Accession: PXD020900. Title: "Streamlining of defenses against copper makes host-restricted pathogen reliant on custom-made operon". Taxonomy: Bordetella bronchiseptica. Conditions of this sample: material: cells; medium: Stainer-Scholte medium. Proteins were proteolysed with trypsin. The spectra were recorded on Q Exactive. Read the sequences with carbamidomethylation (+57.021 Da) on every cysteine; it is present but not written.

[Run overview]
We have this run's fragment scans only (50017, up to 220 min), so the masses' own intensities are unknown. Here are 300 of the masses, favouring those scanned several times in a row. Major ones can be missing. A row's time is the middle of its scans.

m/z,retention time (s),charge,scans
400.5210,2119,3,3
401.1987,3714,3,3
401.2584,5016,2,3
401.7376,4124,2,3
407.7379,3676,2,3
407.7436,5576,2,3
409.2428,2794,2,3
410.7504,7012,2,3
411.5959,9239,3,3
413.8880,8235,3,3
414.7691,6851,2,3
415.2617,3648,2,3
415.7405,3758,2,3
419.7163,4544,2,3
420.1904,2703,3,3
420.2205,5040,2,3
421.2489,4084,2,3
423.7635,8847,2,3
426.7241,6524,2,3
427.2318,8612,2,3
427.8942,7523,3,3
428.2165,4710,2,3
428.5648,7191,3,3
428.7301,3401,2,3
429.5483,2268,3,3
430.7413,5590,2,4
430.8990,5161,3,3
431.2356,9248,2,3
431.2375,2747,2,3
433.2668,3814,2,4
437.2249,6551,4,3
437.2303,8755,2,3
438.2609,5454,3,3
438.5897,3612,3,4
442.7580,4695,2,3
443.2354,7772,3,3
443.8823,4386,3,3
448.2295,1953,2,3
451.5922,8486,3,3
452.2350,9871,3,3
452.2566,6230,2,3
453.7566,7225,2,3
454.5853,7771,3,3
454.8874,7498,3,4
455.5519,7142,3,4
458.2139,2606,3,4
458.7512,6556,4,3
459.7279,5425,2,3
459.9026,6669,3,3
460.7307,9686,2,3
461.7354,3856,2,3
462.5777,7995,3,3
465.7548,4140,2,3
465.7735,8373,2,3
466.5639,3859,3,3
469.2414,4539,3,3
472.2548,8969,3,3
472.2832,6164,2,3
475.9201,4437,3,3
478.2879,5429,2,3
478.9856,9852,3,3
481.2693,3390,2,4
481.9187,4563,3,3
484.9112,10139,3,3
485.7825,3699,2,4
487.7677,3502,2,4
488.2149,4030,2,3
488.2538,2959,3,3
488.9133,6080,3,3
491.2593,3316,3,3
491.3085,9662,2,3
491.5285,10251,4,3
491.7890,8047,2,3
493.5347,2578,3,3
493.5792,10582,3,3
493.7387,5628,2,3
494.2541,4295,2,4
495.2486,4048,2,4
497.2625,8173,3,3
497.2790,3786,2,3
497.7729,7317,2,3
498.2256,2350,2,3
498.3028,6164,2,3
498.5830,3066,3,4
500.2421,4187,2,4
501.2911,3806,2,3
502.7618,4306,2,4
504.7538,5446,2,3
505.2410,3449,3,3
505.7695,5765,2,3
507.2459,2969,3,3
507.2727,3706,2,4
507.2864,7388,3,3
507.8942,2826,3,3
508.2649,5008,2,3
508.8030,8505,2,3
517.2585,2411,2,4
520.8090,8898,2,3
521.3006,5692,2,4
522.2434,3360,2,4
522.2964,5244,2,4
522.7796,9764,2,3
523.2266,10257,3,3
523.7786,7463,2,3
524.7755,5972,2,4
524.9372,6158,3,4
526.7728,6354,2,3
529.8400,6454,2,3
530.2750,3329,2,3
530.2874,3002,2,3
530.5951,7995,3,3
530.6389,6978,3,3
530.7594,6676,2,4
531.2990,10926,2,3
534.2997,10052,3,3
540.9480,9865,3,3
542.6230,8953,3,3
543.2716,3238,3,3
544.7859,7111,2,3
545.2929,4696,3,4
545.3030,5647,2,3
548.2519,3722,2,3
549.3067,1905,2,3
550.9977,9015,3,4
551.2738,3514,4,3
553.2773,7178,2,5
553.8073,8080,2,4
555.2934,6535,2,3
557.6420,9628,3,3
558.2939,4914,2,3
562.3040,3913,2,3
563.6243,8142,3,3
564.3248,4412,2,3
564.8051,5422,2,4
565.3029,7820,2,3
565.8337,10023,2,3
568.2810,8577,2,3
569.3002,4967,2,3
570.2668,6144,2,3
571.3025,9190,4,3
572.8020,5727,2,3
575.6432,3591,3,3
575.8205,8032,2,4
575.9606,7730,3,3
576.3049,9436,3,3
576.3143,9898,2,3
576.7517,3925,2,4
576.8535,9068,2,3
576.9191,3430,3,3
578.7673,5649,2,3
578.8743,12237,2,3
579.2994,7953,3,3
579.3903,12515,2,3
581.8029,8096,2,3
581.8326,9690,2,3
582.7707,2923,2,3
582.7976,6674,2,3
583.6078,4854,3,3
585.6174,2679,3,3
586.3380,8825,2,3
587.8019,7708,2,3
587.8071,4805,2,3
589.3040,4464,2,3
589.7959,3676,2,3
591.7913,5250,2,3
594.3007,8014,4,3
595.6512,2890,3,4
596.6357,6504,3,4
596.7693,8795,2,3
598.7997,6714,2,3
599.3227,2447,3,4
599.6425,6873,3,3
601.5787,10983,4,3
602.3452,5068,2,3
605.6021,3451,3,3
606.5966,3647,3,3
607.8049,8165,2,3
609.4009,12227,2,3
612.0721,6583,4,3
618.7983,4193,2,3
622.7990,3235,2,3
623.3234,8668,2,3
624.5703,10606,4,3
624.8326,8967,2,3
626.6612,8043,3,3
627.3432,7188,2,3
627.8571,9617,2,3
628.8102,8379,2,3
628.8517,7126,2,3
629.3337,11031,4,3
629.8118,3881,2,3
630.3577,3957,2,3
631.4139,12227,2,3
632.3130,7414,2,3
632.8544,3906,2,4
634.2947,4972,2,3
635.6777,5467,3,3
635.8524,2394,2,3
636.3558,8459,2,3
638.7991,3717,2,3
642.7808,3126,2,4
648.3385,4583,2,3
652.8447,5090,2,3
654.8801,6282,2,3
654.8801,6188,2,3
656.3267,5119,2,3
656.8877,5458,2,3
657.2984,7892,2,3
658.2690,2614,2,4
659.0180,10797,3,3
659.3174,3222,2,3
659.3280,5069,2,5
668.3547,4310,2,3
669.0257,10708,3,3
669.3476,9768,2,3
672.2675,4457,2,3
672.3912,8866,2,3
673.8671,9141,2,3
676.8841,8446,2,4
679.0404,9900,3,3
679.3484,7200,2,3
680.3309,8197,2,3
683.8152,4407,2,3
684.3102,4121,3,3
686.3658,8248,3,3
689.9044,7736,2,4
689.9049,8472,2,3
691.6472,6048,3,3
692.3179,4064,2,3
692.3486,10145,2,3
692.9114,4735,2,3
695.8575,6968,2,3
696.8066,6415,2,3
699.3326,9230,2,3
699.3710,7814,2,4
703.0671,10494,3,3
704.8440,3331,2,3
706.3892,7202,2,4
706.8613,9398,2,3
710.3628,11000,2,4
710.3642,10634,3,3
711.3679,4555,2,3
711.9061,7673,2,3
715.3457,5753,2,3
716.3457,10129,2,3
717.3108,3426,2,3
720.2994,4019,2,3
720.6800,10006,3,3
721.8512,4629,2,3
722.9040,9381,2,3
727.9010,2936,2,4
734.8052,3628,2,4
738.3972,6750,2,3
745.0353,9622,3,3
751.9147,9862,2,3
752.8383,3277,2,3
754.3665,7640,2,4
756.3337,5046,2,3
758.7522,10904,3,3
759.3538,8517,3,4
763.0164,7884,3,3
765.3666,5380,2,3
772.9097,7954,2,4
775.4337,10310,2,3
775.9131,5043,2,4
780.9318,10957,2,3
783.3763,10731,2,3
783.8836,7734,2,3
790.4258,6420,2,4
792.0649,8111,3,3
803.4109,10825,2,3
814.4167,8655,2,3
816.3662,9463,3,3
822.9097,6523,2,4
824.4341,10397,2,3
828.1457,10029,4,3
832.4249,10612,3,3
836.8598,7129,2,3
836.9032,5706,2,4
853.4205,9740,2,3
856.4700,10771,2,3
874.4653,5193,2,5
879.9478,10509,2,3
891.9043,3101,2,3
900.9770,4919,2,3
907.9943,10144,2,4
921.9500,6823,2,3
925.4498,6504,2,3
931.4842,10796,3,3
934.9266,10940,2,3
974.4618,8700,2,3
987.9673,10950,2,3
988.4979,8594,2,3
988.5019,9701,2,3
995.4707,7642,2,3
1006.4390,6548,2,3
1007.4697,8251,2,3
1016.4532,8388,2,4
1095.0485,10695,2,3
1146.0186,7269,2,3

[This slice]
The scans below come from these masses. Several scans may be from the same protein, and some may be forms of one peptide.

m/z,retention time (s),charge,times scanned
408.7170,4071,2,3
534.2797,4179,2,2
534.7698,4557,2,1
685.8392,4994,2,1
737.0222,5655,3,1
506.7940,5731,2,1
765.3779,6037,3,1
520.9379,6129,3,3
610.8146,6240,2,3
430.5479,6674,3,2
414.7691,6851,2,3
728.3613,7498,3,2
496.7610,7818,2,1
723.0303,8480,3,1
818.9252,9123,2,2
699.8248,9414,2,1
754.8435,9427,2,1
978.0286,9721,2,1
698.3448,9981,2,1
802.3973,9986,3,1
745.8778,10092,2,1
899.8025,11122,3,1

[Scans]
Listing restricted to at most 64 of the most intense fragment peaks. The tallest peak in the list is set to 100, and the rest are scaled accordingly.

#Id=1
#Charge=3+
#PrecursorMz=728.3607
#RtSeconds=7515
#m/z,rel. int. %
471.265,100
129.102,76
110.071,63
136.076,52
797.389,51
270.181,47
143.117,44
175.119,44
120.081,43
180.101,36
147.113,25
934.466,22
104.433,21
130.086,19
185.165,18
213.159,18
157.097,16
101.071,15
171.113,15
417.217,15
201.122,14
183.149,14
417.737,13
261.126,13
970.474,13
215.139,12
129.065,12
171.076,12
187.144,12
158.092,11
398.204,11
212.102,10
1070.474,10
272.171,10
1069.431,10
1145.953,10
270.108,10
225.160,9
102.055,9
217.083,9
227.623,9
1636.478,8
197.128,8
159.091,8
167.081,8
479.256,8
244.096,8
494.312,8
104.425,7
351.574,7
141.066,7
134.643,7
Candidates, best first:
- GVLM(ox)PGDKVSLGTDPNDPAQR	high, 90%
From: Basal-body rod modification protein FlgD (flgD, A0ABR4REN5)
Labelled peaks: y4 = 471.265 | a2 = 129.102 | y7 = 797.389 | b3 = 270.181 | y1 = 175.119 | b2 = 157.097 | imm Q = 101.071 | b4 = 417.217 | y1-NH3 = 158.092 | internal PGDK = 398.204 | y10 = 1070.474 | internal PGD = 270.108 | y4-NH3++ = 227.623

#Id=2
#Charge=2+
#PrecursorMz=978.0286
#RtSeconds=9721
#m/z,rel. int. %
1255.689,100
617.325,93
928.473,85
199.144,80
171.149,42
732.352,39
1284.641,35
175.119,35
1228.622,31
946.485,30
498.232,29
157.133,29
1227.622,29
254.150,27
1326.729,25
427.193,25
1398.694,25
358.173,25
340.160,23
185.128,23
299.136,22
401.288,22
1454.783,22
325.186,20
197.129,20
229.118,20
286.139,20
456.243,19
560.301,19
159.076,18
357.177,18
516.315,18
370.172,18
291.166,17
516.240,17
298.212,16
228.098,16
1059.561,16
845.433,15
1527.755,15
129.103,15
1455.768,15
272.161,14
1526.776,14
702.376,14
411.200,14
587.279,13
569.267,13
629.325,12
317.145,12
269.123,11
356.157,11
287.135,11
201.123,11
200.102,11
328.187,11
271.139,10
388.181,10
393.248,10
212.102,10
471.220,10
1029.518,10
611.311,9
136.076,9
Candidates, best first:
- AISASAGAAPVITIDGPTASGK	very high, 99%
From: Cytidylate kinase (cmk, Q9RND6)
Labelled peaks: y13 = 1255.689 | y7 = 617.325 | y10-H2O = 928.473 | y8 = 732.352 | y10 = 946.485 | a2 = 157.133 | b3-H2O = 254.150 | y14 = 1326.729 | b2 = 185.128 | y16 = 1454.783 | b4-H2O = 325.186 | internal PV = 197.129 | internal ID = 229.118 | internal IDG = 286.139 | y6 = 560.301 | internal SA = 159.076 | internal PTAS = 357.177 | y3 = 291.166 | y11 = 1059.561 | y9 = 845.433 | y1-H2O = 129.103 | b3 = 272.161 | b8 = 629.325 | internal SASA = 317.145 | internal ASAG = 287.135 | internal IS = 201.123 | internal AGA = 200.102 | internal AGAA = 271.139 | b8-H2O = 611.311
Likely also present: VVVEGANGPTTPEADDILR (2+, m/z 977.00): y1 = 175.119 | b2 = 199.144 | b3 = 298.212 | y3 = 401.288 | y4 = 516.315 | y6 = 702.376 | y9 = 1029.518 | y11 = 1227.622 | y12 = 1284.641 | y13 = 1398.694

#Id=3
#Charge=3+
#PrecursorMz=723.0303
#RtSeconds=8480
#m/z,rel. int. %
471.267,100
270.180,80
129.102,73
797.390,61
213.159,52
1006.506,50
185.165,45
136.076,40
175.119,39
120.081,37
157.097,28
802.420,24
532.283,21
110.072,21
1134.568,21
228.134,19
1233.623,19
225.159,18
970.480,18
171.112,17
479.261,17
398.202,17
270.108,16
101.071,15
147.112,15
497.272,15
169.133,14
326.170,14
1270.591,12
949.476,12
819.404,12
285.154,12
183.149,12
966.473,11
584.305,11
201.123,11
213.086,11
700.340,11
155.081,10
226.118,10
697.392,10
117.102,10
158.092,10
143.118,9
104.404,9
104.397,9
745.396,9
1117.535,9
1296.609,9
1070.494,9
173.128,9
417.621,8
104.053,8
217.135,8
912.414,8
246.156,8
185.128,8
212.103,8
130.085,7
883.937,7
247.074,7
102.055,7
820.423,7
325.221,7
Against scan 1, the neutral mass is about 15.99 Da lighter. Recurring here: scan 1's b2, b3, y1, y4, y7 and y10.
Candidates, best first:
- GVLMPGDKVSLGTDPNDPAQR	very high, 99%
From: Basal-body rod modification protein FlgD (flgD, A0ABR4REN5)
Labelled peaks: y4 = 471.267 | b3 = 270.180 | a2 = 129.102 | y7 = 797.390 | y1 = 175.119 | b2 = 157.097 | internal PGDK = 398.202 | internal PGD = 270.108 | imm Q = 101.071 | internal PGDKV = 497.272 | y12 = 1270.591 | internal PGDKVS = 584.305 | y6 = 700.340 | y1-NH3 = 158.092 | y10 = 1070.494 | imm M = 104.053 | y8 = 912.414 | y17++ = 883.937
Likely also present: IVVQGFGNVGGTAAR (2+, m/z 723.39): b2 = 213.159 | y2 = 246.156 | y6 = 532.283 | y8 = 745.396 | y9 = 802.420 | y11 = 1006.506 | y12 = 1134.568

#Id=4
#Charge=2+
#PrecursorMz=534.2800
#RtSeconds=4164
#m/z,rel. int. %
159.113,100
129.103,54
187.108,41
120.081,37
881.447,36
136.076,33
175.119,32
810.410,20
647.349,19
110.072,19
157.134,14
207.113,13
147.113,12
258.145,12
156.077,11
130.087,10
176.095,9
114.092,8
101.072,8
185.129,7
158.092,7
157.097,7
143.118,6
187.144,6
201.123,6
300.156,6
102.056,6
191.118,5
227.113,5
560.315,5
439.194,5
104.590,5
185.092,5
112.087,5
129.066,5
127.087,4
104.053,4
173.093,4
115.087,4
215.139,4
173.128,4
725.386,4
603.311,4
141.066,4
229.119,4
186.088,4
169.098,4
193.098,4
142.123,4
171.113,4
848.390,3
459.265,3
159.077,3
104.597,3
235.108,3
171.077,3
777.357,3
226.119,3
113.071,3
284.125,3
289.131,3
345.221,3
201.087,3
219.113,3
Candidates, best first:
- SVAYSTNGLR	very high, 99%
From: Basal-body rod modification protein FlgD (flgD, A0ABR4REN5)
Labelled peaks: a2 = 159.113 | b2 = 187.108 | y8 = 881.447 | imm Y = 136.076 | y1 = 175.119 | y7 = 810.410 | y6 = 647.349 | internal AY-CO = 207.113 | b3 = 258.145 | y1-NH3 = 158.092 | internal VA-CO = 143.118 | y5 = 560.315 | imm R-NH3 = 112.087 | b2-H2O = 169.098 | internal VA = 171.113 | y4 = 459.265 | internal AY = 235.108 | y3 = 345.221

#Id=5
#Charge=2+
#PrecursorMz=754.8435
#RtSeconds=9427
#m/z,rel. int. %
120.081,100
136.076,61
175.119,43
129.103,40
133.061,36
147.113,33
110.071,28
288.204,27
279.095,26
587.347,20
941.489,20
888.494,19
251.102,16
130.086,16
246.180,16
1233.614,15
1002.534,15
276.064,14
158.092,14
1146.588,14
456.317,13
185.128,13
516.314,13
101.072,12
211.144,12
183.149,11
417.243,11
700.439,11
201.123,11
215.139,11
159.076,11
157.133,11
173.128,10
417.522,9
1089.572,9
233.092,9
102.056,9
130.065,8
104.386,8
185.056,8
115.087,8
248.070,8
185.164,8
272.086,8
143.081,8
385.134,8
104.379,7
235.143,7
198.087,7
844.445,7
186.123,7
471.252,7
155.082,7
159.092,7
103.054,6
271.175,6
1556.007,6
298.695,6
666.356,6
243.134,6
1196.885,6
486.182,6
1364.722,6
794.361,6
Candidates, best first:
- DCSGSNGMLAVELR	very high, 99%
From: Cystathionine beta-lyase (metC_4, A0ABR4RFG1)
Labelled peaks: y1 = 175.119 | y2 = 288.204 | y5 = 587.347 | y8 = 888.494 | y12 = 1233.614 | y9 = 1002.534 | b2 = 276.064 | y1-NH3 = 158.092 | y11 = 1146.588 | y4 = 516.314 | y3 = 417.243 | y6 = 700.439 | y10 = 1089.572 | imm E = 102.056 | a2 = 248.070 | y2-NH3 = 271.175

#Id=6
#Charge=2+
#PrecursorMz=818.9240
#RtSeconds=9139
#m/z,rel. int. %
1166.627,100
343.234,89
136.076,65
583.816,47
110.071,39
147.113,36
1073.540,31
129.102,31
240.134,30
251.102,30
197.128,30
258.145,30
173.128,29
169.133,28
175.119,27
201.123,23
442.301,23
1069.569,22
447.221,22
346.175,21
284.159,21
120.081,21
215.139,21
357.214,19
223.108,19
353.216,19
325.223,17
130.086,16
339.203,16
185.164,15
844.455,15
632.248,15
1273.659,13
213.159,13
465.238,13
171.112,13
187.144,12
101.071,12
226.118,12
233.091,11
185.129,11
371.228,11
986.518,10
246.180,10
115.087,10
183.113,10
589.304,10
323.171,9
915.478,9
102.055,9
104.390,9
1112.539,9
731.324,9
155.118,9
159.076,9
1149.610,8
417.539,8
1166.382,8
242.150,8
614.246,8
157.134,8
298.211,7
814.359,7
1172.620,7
Candidates, best first:
- YSITVSASDAEAVPVK	very high, 99%
From: Basal-body rod modification protein FlgD (flgD, A0ABR4REN5)
Labelled peaks: y3 = 343.234 | imm Y = 136.076 | y1 = 147.113 | y11 = 1073.540 | y1-H2O = 129.102 | b2 = 251.102 | y4 = 442.301 | b4-H2O = 447.221 | b3-H2O = 346.175 | a2 = 223.108 | y3-H2O = 325.223 | y1-NH3 = 130.086 | y13 = 1273.659 | b4 = 465.238 | b2-H2O = 233.091 | y10 = 986.518 | y2 = 246.180 | y9 = 915.478 | imm E = 102.055 | y12 = 1172.620
Likely also present: LGSIVPPQAALATNQR (2+, m/z 818.46): b2 = 171.112 | y1 = 175.119 | b3 = 258.145 | b4 = 371.228 | y5 = 589.304 | y10 = 1069.569 | y11 = 1166.627

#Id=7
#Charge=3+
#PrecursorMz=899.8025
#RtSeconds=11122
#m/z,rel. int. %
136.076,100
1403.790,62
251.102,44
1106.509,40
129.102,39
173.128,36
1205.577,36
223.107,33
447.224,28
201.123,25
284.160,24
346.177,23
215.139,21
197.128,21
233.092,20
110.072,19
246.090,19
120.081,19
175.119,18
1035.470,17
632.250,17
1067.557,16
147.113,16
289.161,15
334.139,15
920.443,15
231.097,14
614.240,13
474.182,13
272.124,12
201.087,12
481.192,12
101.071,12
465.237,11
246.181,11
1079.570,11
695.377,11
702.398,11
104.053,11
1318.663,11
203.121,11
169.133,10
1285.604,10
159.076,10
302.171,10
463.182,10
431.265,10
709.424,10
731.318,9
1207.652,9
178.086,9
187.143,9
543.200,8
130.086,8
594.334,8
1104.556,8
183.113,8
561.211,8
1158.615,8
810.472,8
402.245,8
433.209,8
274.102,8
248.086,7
Against scan 6, this peptide measures about 1060.55 Da heavier. Shared peaks include scan 6's b2, b4, y1 and y2. Shifted by that mass: scan 6's y3 to 1403.790 (y13 here).
Candidates, best first:
- YSITVSASDAEAVPVKAEALTYGQVK	high, 90%
From: Basal-body rod modification protein FlgD (flgD, A0ABR4REN5)
Labelled peaks: imm Y = 136.076 | y13 = 1403.790 | b2 = 251.102 | b11-H2O = 1106.509 | y1-H2O = 129.102 | internal SI-CO = 173.128 | a2 = 223.107 | b4-H2O = 447.224 | internal SI = 201.123 | internal SIT-H2O = 284.160 | b3-H2O = 346.177 | internal IT = 215.139 | internal VP = 197.128 | b2-H2O = 233.092 | y21++ = 1067.557 | y1 = 147.113 | internal AEA = 272.124 | internal AE = 201.087 | imm Q = 101.071 | b4 = 465.237 | y2 = 246.181 | y10 = 1079.570 | y6 = 695.377 | y13++ = 702.398 | internal VP-CO = 169.133 | internal SA = 159.076 | internal SIT = 302.171 | y4 = 431.265 | y11 = 1207.652 | internal IT-CO = 187.143 | y1-NH3 = 130.086 | y5 = 594.334 | internal SI-H2O = 183.113 | y23-H2O++ = 1158.615 | internal ASD = 274.102

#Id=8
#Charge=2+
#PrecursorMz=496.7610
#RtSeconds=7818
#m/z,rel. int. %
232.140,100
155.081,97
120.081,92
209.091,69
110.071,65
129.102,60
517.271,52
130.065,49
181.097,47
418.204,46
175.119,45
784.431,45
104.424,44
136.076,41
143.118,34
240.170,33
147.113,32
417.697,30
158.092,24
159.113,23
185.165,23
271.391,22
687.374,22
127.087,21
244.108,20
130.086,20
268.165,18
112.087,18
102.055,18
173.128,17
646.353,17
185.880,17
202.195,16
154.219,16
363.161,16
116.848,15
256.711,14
Candidates, best first:
- (pyro)-QPPGLVADGR	very high, 99%
From: Cytidylate kinase (cmk, Q9RND6)
Labelled peaks: y2 = 232.140 | b2 = 209.091 | y5 = 517.271 | a2 = 181.097 | y4 = 418.204 | y1 = 175.119 | y8 = 784.431 | y1-NH3 = 158.092 | y7 = 687.374 | internal PGL = 268.165 | imm R-NH3 = 112.087 | b7 = 646.353 | b4 = 363.161

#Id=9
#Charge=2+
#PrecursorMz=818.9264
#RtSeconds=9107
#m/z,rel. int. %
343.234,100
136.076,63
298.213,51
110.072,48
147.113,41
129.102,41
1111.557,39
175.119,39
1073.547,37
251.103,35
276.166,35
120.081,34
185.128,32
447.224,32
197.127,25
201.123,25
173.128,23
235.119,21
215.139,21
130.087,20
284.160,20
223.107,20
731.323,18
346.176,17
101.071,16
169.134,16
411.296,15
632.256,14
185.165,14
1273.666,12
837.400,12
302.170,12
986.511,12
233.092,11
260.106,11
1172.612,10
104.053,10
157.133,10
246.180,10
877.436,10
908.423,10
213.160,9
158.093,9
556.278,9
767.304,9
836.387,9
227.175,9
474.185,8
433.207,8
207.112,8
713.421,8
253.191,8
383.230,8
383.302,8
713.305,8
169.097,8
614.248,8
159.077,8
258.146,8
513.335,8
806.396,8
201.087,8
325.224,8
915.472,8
Same precursor as scan 6. The peaks in common include that scan's y1, y2, y3, y9, y10, y11, y12 and y13.
Candidates, best first:
- YSITVSASDAEAVPVK	very high, 99%
From: Basal-body rod modification protein FlgD (flgD, A0ABR4REN5)
Labelled peaks: y3 = 343.234 | imm Y = 136.076 | y1 = 147.113 | y1-H2O = 129.102 | y11 = 1073.547 | b2 = 251.103 | b4-H2O = 447.224 | y1-NH3 = 130.087 | internal SIT-H2O = 284.160 | a2 = 223.107 | b3-H2O = 346.176 | y13 = 1273.666 | internal SIT = 302.170 | y10 = 986.511 | b2-H2O = 233.092 | y12 = 1172.612 | y2 = 246.180 | y7 = 713.421 | internal VSA = 258.146 | y5 = 513.335 | y3-H2O = 325.224 | y9 = 915.472

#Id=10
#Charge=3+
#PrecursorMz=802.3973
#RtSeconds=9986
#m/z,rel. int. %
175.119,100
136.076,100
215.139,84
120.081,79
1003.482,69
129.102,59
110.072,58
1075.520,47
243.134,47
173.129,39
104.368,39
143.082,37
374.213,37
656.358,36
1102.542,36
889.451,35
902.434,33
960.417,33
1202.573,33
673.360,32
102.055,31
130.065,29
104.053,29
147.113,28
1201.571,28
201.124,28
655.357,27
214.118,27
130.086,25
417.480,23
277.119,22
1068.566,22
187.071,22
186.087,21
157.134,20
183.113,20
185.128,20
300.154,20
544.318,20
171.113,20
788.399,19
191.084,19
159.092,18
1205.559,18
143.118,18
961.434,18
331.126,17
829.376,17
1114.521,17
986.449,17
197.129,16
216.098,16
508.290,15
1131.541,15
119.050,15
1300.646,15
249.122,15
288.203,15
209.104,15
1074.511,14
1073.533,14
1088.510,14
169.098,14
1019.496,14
Candidates, best first:
- YVGGHSDLMLGAVVTNDEAVAQR isolated at M+3	very high, 99%
From: Cystathionine beta-lyase (metC_4, A0ABR4RFG1)
Labelled peaks: y1 = 175.119 | imm Y = 136.076 | y9 = 1003.482 | imm H = 110.072 | y3 = 374.213 | y6-H2O 13C = 656.358 | y10 = 1102.542 | y8 = 902.434 | b9 = 960.417 | b12 13C = 1202.573 | y6 = 673.360 | imm E = 102.055 | imm M = 104.053 | b12 = 1201.571 | y6-H2O = 655.357 | internal VGG = 214.118 | internal EAV = 300.154 | y5 = 544.318 | y7 = 788.399 | internal TND = 331.126 | b8 = 829.376 | b22++ = 1114.521 | y9-NH3 = 986.449 | b13 = 1300.646

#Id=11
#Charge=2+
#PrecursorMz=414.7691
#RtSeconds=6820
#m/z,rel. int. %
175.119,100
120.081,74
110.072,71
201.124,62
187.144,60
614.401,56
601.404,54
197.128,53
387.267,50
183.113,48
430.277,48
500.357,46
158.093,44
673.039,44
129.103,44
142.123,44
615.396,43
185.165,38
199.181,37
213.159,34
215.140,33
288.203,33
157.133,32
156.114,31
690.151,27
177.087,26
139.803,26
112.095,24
Candidates, best first:
- LTALAALR	very high, 98%
From: Cytidylate kinase (cmk, Q9RND6)
Labelled peaks: y1 = 175.119 | a2 = 187.144 | y6 = 614.401 | b2-H2O = 197.128 | y4 = 430.277 | y1-NH3 = 158.093 | b2 = 215.140 | y2 = 288.203

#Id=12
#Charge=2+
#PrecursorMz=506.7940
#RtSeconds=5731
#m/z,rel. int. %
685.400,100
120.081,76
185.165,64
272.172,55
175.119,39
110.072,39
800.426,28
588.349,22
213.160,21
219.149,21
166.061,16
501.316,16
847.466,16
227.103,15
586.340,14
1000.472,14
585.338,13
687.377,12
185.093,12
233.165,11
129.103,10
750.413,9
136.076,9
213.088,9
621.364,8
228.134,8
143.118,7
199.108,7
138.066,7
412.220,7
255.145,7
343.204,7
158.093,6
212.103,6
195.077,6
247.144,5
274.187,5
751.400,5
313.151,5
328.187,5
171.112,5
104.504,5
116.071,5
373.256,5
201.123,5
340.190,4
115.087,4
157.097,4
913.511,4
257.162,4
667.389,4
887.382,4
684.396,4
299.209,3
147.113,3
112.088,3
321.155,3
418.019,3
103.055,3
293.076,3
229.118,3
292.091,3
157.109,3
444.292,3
Candidates, best first:
- VLDPSGAVVR	very high, 99%
From: Basal-body rod modification protein FlgD (flgD, A0ABR4REN5)
Labelled peaks: y7 = 685.400 | a2 = 185.165 | y1 = 175.119 | y8 = 800.426 | y6 = 588.349 | b2 = 213.160 | y5 = 501.316 | internal PS = 185.093 | internal DP = 213.088 | internal GAV = 228.134 | internal AV-CO = 143.118 | internal PSGAV = 412.220 | y7++ = 343.204 | y1-NH3 = 158.093 | y2 = 274.187 | internal PSGA = 313.151 | b3 = 328.187 | internal AV = 171.112 | y3 = 373.256 | internal LD-CO = 201.123 | internal PS-CO = 157.097 | y9 = 913.511 | y2-NH3 = 257.162 | y7-H2O = 667.389 | imm R-NH3 = 112.088 | internal LD = 229.118 | y1-H2O = 157.109 | y4 = 444.292

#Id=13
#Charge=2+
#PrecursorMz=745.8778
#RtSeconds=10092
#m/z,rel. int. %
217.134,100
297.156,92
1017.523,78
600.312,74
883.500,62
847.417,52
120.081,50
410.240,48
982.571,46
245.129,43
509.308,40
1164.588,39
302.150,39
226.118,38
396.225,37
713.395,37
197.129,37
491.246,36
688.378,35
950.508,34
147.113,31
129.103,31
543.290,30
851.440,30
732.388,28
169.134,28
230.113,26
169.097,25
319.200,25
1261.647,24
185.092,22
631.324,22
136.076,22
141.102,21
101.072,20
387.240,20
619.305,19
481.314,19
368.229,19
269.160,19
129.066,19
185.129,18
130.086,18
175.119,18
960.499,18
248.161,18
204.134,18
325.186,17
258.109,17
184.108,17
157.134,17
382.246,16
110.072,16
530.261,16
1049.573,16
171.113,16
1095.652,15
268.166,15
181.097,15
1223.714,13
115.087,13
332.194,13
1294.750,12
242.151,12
Candidates, best first:
- GATPFGIDLQGDATK	very high, 99%
From: Basal-body rod modification protein FlgD (flgD, A0ABR4REN5)
Labelled peaks: y10 = 1017.523 | y8 = 847.417 | imm F = 120.081 | y11 = 1164.588 | internal PFG = 302.150 | y5 = 491.246 | y1 = 147.113 | y1-H2O = 129.103 | y7 = 732.388 | b3 = 230.113 | y3 = 319.200 | y12 = 1261.647 | y12++ = 631.324 | a2 = 101.072 | y6 = 619.305 | b2 = 129.066 | y1-NH3 = 130.086 | y9 = 960.499 | y2 = 248.161 | internal PFGID = 530.261
Likely also present: VPAGAIVGIIGPNGAGK (2+, m/z 745.94): b2 = 197.129 | y2 = 204.134 | b3 = 268.166 | b4 = 325.186 | y4 = 332.194 | b5 = 396.225 | b6 = 509.308 | y6 = 543.290 | y7 = 600.312 | y8 = 713.395 | y10 = 883.500 | y11 = 982.571 | y12 = 1095.652 | y14 = 1223.714 | y15 = 1294.750

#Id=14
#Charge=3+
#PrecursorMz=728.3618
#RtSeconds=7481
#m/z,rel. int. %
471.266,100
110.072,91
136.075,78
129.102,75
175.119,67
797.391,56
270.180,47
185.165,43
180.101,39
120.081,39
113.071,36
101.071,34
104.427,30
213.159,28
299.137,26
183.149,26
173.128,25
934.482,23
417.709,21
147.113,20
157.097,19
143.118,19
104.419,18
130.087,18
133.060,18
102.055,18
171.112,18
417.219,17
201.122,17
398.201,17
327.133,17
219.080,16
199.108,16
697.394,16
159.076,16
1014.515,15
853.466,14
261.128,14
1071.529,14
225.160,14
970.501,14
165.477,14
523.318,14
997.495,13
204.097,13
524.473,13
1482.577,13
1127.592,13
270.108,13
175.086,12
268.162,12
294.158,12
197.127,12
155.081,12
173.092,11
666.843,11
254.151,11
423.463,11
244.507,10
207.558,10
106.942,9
Same precursor as scan 1. The peaks in common include that scan's b2, b3, b4, y1, y4 and y7.
Candidates, best first:
- GVLM(ox)PGDKVSLGTDPNDPAQR	high, 90%
From: Basal-body rod modification protein FlgD (flgD, A0ABR4REN5)
Labelled peaks: y4 = 471.266 | a2 = 129.102 | y1 = 175.119 | y7 = 797.391 | b3 = 270.180 | imm Q = 101.071 | b2 = 157.097 | b4 = 417.219 | internal PGDK = 398.201 | internal PGD = 270.108

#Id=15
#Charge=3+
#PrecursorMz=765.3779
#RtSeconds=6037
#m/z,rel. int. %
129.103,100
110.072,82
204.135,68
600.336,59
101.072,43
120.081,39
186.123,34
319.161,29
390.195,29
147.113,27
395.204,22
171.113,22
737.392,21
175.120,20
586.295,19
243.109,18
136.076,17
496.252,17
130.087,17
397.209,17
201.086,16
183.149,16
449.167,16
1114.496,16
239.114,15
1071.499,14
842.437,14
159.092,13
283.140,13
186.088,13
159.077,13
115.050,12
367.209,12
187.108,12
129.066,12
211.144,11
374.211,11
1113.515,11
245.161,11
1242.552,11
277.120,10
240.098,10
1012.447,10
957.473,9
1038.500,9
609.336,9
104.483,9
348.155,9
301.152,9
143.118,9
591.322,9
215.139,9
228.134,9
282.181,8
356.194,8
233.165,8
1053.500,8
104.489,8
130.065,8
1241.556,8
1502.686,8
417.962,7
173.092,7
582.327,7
Candidates, best first:
- TGVHTLQWDGKNDGGQPLADGK	very high, 99%
From: Basal-body rod modification protein FlgD (flgD, A0ABR4REN5)
Labelled peaks: y1-H2O = 129.103 | imm H = 110.072 | y2 = 204.135 | y6 = 600.336 | imm Q = 101.072 | y2-H2O = 186.123 | y3 = 319.161 | y4 = 390.195 | y1 = 147.113 | b4 = 395.204 | b7 = 737.392 | internal GGQ = 243.109 | b5 = 496.252 | y1-NH3 = 130.087 | internal PLAD = 397.209 | internal PL-CO = 183.149 | internal HT = 239.114 | y11 = 1071.499 | y9 = 842.437 | imm W = 159.092 | internal GQP = 283.140 | internal GQ = 186.088 | b2 = 159.077 | internal GG = 115.050 | a4 = 367.209 | y2-NH3 = 187.108 | internal PL = 211.144 | y10 = 957.473 | b9 = 1038.500 | b6 = 609.336 | y3-H2O = 301.152 | b6-H2O = 591.322 | internal TL = 215.139 | internal PLA = 282.181 | y11-H2O = 1053.500 | y6-H2O = 582.327

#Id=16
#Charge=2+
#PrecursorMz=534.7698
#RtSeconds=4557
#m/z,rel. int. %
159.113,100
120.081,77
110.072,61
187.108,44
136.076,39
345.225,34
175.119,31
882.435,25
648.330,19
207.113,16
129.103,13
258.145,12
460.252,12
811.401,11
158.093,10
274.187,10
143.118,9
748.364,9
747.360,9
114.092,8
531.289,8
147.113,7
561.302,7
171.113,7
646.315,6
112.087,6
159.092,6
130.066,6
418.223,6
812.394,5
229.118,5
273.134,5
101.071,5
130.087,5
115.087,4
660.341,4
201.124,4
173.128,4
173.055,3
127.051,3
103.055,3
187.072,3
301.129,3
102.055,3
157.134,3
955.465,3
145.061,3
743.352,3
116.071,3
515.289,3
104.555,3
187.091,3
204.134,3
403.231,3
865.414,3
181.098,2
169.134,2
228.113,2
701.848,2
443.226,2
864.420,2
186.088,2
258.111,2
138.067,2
Compared with scan 4, this peptide measures about 0.98 Da heavier. The peaks in common include scan 4's b2, b3, y1 and y3. Shifted by that mass: scan 4's y4 to 460.252, y5 to 561.302, y6 to 648.330, y7 to 811.401, y8 to 882.435.
Candidates, best first:
- SVAYSTN(deam)GLR	very high, 99%
From: Basal-body rod modification protein FlgD (flgD, A0ABR4REN5)
Labelled peaks: a2 = 159.113 | b2 = 187.108 | imm Y = 136.076 | y3 = 345.225 | y1 = 175.119 | y8 = 882.435 | y6 = 648.330 | b3 = 258.145 | y4 = 460.252 | y7 = 811.401 | y1-NH3 = 158.093 | internal VA-CO = 143.118 | y5 = 561.302 | internal VA = 171.113 | imm R-NH3 = 112.087 | internal N(deam)G = 173.055 | internal N(deam)G-CO = 145.061 | y8-NH3 = 865.414 | y4-NH3 = 443.226 | y8-H2O = 864.420

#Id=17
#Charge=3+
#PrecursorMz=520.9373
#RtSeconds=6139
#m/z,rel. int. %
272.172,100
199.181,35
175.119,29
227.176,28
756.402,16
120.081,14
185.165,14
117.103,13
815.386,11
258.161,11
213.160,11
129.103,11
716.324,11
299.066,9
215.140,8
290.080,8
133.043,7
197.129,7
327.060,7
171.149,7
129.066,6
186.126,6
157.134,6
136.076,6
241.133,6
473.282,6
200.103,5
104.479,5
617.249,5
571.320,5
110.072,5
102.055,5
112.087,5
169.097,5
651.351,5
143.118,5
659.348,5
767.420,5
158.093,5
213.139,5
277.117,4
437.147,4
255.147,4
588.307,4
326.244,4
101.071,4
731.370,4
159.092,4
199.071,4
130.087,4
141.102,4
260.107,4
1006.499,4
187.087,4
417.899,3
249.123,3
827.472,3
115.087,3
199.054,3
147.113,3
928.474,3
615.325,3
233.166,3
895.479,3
Candidates, best first:
- VCEFLQGRPEVAR	moderate, 80%
From: Cystathionine beta-lyase (metC_4, A0ABR4RFG1), if the peptide is right
Labelled peaks: y1 = 175.119 | imm F = 120.081 | imm C(cam) = 133.043 | y5 = 571.320 | imm E = 102.055 | imm R-NH3 = 112.087 | y11++ = 651.351 | y7-NH3 = 767.420 | y1-NH3 = 158.093 | imm Q = 101.071 | y12++ = 731.370 | b2 = 260.107 | y8-NH3 = 895.479
Likely also present: ILVVDDDPR (2+, m/z 521.28): b2 = 227.176 | y2 = 272.172 | b3 = 326.244 | y5 = 617.249 | y6 = 716.324 | y7 = 815.386 | y8 = 928.474

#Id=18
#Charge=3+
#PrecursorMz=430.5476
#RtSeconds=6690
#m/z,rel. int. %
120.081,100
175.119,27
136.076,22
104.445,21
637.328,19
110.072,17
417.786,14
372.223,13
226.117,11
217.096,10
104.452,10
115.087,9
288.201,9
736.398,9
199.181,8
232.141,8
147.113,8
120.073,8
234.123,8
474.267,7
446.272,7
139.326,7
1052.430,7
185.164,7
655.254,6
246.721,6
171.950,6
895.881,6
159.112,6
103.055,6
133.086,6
Candidates, best first:
- FDGPHVYLEGR	high, 95%
From: Cytidylate kinase (cmk, Q9RND6)
Labelled peaks: imm F = 120.081 | y1 = 175.119 | imm Y = 136.076 | y5 = 637.328 | imm H = 110.072 | y6 = 736.398 | y2 = 232.141 | y4 = 474.267

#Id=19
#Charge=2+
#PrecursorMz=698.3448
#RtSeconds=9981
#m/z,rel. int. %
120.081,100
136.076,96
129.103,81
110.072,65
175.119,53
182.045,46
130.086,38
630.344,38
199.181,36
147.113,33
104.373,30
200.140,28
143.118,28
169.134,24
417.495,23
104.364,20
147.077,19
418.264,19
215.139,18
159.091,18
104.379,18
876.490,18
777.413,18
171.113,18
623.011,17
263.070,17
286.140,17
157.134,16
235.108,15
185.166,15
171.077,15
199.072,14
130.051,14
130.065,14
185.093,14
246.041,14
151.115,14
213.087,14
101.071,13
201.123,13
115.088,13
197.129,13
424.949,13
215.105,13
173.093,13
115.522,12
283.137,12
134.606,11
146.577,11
Candidates, best first:
- DM(ox)GTVVFPDASLK	very high, 99%
From: Cytidylate kinase (cmk, Q9RND6)
Labelled peaks: imm F = 120.081 | y1-H2O = 129.103 | y1-NH3 = 130.086 | y6 = 630.344 | y1 = 147.113 | y4 = 418.264 | y8 = 876.490 | y7 = 777.413 | b2 = 263.070 | b2-CH4SO = 199.072

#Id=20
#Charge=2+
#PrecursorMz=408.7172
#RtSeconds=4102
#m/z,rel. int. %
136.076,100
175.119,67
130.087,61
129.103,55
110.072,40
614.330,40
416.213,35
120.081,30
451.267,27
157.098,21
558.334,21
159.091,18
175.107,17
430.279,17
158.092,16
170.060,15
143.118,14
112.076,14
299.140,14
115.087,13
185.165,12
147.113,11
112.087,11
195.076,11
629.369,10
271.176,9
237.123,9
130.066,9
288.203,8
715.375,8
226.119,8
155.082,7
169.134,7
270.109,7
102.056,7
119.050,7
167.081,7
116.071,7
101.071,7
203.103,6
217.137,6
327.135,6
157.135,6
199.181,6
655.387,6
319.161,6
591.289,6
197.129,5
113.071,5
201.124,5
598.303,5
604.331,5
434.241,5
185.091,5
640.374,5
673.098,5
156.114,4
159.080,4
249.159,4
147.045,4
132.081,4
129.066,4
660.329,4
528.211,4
Candidates, best first:
- GVLMPGDK	low, 55%
From: Basal-body rod modification protein FlgD (flgD, A0ABR4REN5), if the peptide is right
Labelled peaks: y1-NH3 = 130.087 | a2 = 129.103 | y4 = 416.213 | b2 = 157.098 | y1 = 147.113 | internal PGD = 270.109 | y3 = 319.161 | y6 = 660.329

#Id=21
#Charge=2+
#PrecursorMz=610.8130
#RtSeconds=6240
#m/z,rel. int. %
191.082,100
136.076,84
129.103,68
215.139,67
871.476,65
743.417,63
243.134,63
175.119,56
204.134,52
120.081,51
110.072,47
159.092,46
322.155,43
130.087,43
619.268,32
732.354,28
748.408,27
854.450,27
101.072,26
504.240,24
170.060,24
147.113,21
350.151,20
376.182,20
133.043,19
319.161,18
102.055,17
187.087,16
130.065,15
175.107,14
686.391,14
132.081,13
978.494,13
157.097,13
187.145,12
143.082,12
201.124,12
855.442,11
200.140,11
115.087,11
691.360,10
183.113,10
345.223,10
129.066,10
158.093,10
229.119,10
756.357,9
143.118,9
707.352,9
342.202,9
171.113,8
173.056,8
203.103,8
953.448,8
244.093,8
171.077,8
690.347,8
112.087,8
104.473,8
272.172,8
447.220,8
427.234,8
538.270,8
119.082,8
Candidates, best first:
- YWQGGGNALVR	high, 90%
From: Cystathionine beta-lyase (metC_4, A0ABR4RFG1)
Labelled peaks: imm Y = 136.076 | y9 = 871.476 | y8 = 743.417 | y1 = 175.119 | imm W = 159.092 | a2 = 322.155 | y9-NH3 = 854.450 | imm Q = 101.072 | b2 = 350.151 | y7 = 686.391 | y1-NH3 = 158.093 | imm R-NH3 = 112.087

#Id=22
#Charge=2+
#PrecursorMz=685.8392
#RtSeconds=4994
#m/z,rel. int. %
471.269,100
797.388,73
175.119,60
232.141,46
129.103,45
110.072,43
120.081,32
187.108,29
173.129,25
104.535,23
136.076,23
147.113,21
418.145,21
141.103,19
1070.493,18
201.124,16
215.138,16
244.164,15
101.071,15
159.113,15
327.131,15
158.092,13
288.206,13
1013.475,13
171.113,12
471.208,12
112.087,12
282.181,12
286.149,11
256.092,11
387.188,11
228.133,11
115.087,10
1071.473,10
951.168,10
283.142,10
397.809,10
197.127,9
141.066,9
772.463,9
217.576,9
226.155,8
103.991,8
Candidates, best first:
- VSLGTDPNDPAQR isolated at M+1	very high, 99%
From: Basal-body rod modification protein FlgD (flgD, A0ABR4REN5)
Labelled peaks: y4 = 471.269 | y7 = 797.388 | y1 = 175.119 | b2 = 187.108 | y10 = 1070.493 | imm Q = 101.071 | a2 = 159.113 | internal DPN = 327.131 | y1-NH3 = 158.092 | y9 = 1013.475 | imm R-NH3 = 112.087 | b3-H2O = 282.181 | y2-NH3 = 286.149 | internal LGTD = 387.188

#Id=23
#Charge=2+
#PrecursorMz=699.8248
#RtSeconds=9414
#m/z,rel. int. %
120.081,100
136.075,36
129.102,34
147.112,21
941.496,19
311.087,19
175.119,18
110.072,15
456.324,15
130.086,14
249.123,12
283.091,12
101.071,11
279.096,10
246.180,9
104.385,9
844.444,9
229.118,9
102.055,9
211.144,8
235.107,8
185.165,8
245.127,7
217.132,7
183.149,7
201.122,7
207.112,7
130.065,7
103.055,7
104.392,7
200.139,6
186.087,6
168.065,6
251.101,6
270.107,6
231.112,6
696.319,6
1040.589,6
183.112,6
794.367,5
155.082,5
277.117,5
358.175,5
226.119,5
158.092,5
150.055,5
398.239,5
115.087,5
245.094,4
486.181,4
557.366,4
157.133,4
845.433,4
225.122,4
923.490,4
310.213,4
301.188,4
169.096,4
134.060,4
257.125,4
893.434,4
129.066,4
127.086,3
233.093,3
Candidates, best first: no confident match

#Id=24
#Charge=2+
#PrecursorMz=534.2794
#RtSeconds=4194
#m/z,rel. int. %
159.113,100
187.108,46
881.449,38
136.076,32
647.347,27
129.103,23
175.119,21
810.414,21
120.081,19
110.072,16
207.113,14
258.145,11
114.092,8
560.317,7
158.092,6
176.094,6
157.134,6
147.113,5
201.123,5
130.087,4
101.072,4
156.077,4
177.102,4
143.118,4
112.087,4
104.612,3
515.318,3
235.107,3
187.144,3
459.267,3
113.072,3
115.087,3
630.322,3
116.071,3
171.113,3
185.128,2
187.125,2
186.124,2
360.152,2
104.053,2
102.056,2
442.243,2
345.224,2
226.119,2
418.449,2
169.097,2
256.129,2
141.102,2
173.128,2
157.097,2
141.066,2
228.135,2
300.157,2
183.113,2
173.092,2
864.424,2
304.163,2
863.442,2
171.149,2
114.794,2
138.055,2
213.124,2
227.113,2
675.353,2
Same precursor as scan 4. The peaks in common include that scan's b3, y1, y3, y4, y5, y6, y7 and y8.
Candidates, best first:
- SVAYSTNGLR	very high, 99%
From: Basal-body rod modification protein FlgD (flgD, A0ABR4REN5)
Labelled peaks: a2 = 159.113 | b2 = 187.108 | y8 = 881.449 | imm Y = 136.076 | y6 = 647.347 | y1 = 175.119 | y7 = 810.414 | internal AY-CO = 207.113 | b3 = 258.145 | y5 = 560.317 | y1-NH3 = 158.092 | internal VA-CO = 143.118 | imm R-NH3 = 112.087 | internal AY = 235.107 | y4 = 459.267 | y6-NH3 = 630.322 | internal VA = 171.113 | internal STNG = 360.152 | y4-NH3 = 442.243 | y3 = 345.224 | b2-H2O = 169.097 | y8-NH3 = 864.424 | y8-H2O = 863.442

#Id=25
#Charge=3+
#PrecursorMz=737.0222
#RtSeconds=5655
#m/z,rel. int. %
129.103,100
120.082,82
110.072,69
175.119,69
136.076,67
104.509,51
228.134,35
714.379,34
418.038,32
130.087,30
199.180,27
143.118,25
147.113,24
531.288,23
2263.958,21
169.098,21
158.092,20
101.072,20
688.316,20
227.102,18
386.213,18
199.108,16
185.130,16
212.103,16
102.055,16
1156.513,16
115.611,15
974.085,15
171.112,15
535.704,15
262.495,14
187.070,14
Candidates, best first: none found

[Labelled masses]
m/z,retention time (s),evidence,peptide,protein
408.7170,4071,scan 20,GVLMPGDK (uncertain),"flgD, if the peptide is right"
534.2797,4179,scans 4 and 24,SVAYSTNGLR,flgD
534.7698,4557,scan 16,SVAYSTN(deam)GLR,flgD
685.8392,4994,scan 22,VSLGTDPNDPAQR isolated at M+1,flgD
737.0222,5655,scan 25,not assigned,-
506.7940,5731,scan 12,VLDPSGAVVR,flgD
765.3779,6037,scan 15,TGVHTLQWDGKNDGGQPLADGK,flgD
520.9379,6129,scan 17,VCEFLQGRPEVAR (uncertain),"Cystathionine beta-lyase (A0ABR4RFG1), if the peptide is right"
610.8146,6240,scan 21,YWQGGGNALVR,Cystathionine beta-lyase (A0ABR4RFG1)
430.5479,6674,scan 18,FDGPHVYLEGR,cmk
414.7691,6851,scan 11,LTALAALR,cmk
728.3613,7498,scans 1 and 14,GVLM(ox)PGDKVSLGTDPNDPAQR,flgD
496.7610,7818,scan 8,(pyro)-QPPGLVADGR,cmk
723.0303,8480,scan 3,GVLMPGDKVSLGTDPNDPAQR,flgD
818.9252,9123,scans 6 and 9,YSITVSASDAEAVPVK,flgD
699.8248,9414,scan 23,not assigned,-
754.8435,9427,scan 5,DCSGSNGMLAVELR,Cystathionine beta-lyase (A0ABR4RFG1)
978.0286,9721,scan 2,AISASAGAAPVITIDGPTASGK,cmk
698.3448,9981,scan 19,DM(ox)GTVVFPDASLK,cmk
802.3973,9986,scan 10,YVGGHSDLMLGAVVTNDEAVAQR isolated at M+3,Cystathionine beta-lyase (A0ABR4RFG1)
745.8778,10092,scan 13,GATPFGIDLQGDATK,flgD
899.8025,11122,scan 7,YSITVSASDAEAVPVKAEALTYGQVK,flgD

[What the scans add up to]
- Scans 1, 3, 4, 6, 7, 9, 12, 13, 14, 15, 16, 22 and 24: 8 peptides of Basal-body rod modification protein FlgD (flgD, A0ABR4REN5). These scans cover residues 95-130, 135-144 and 153-210 of its 234 residues. Scan 20 may belong here too.
- Scans 2, 8, 11, 18 and 19: 5 peptides of Cytidylate kinase (cmk, Q9RND6). These scans cover residues 2-23, 47-54, 76-86 and 123-145 of its 223 residues.
- Scans 5, 10 and 21: 3 peptides of Cystathionine beta-lyase (metC_4, A0ABR4RFG1). These scans cover residues 214-236, 307-320 and 362-372 of its 397 residues. Scan 17 may belong here too.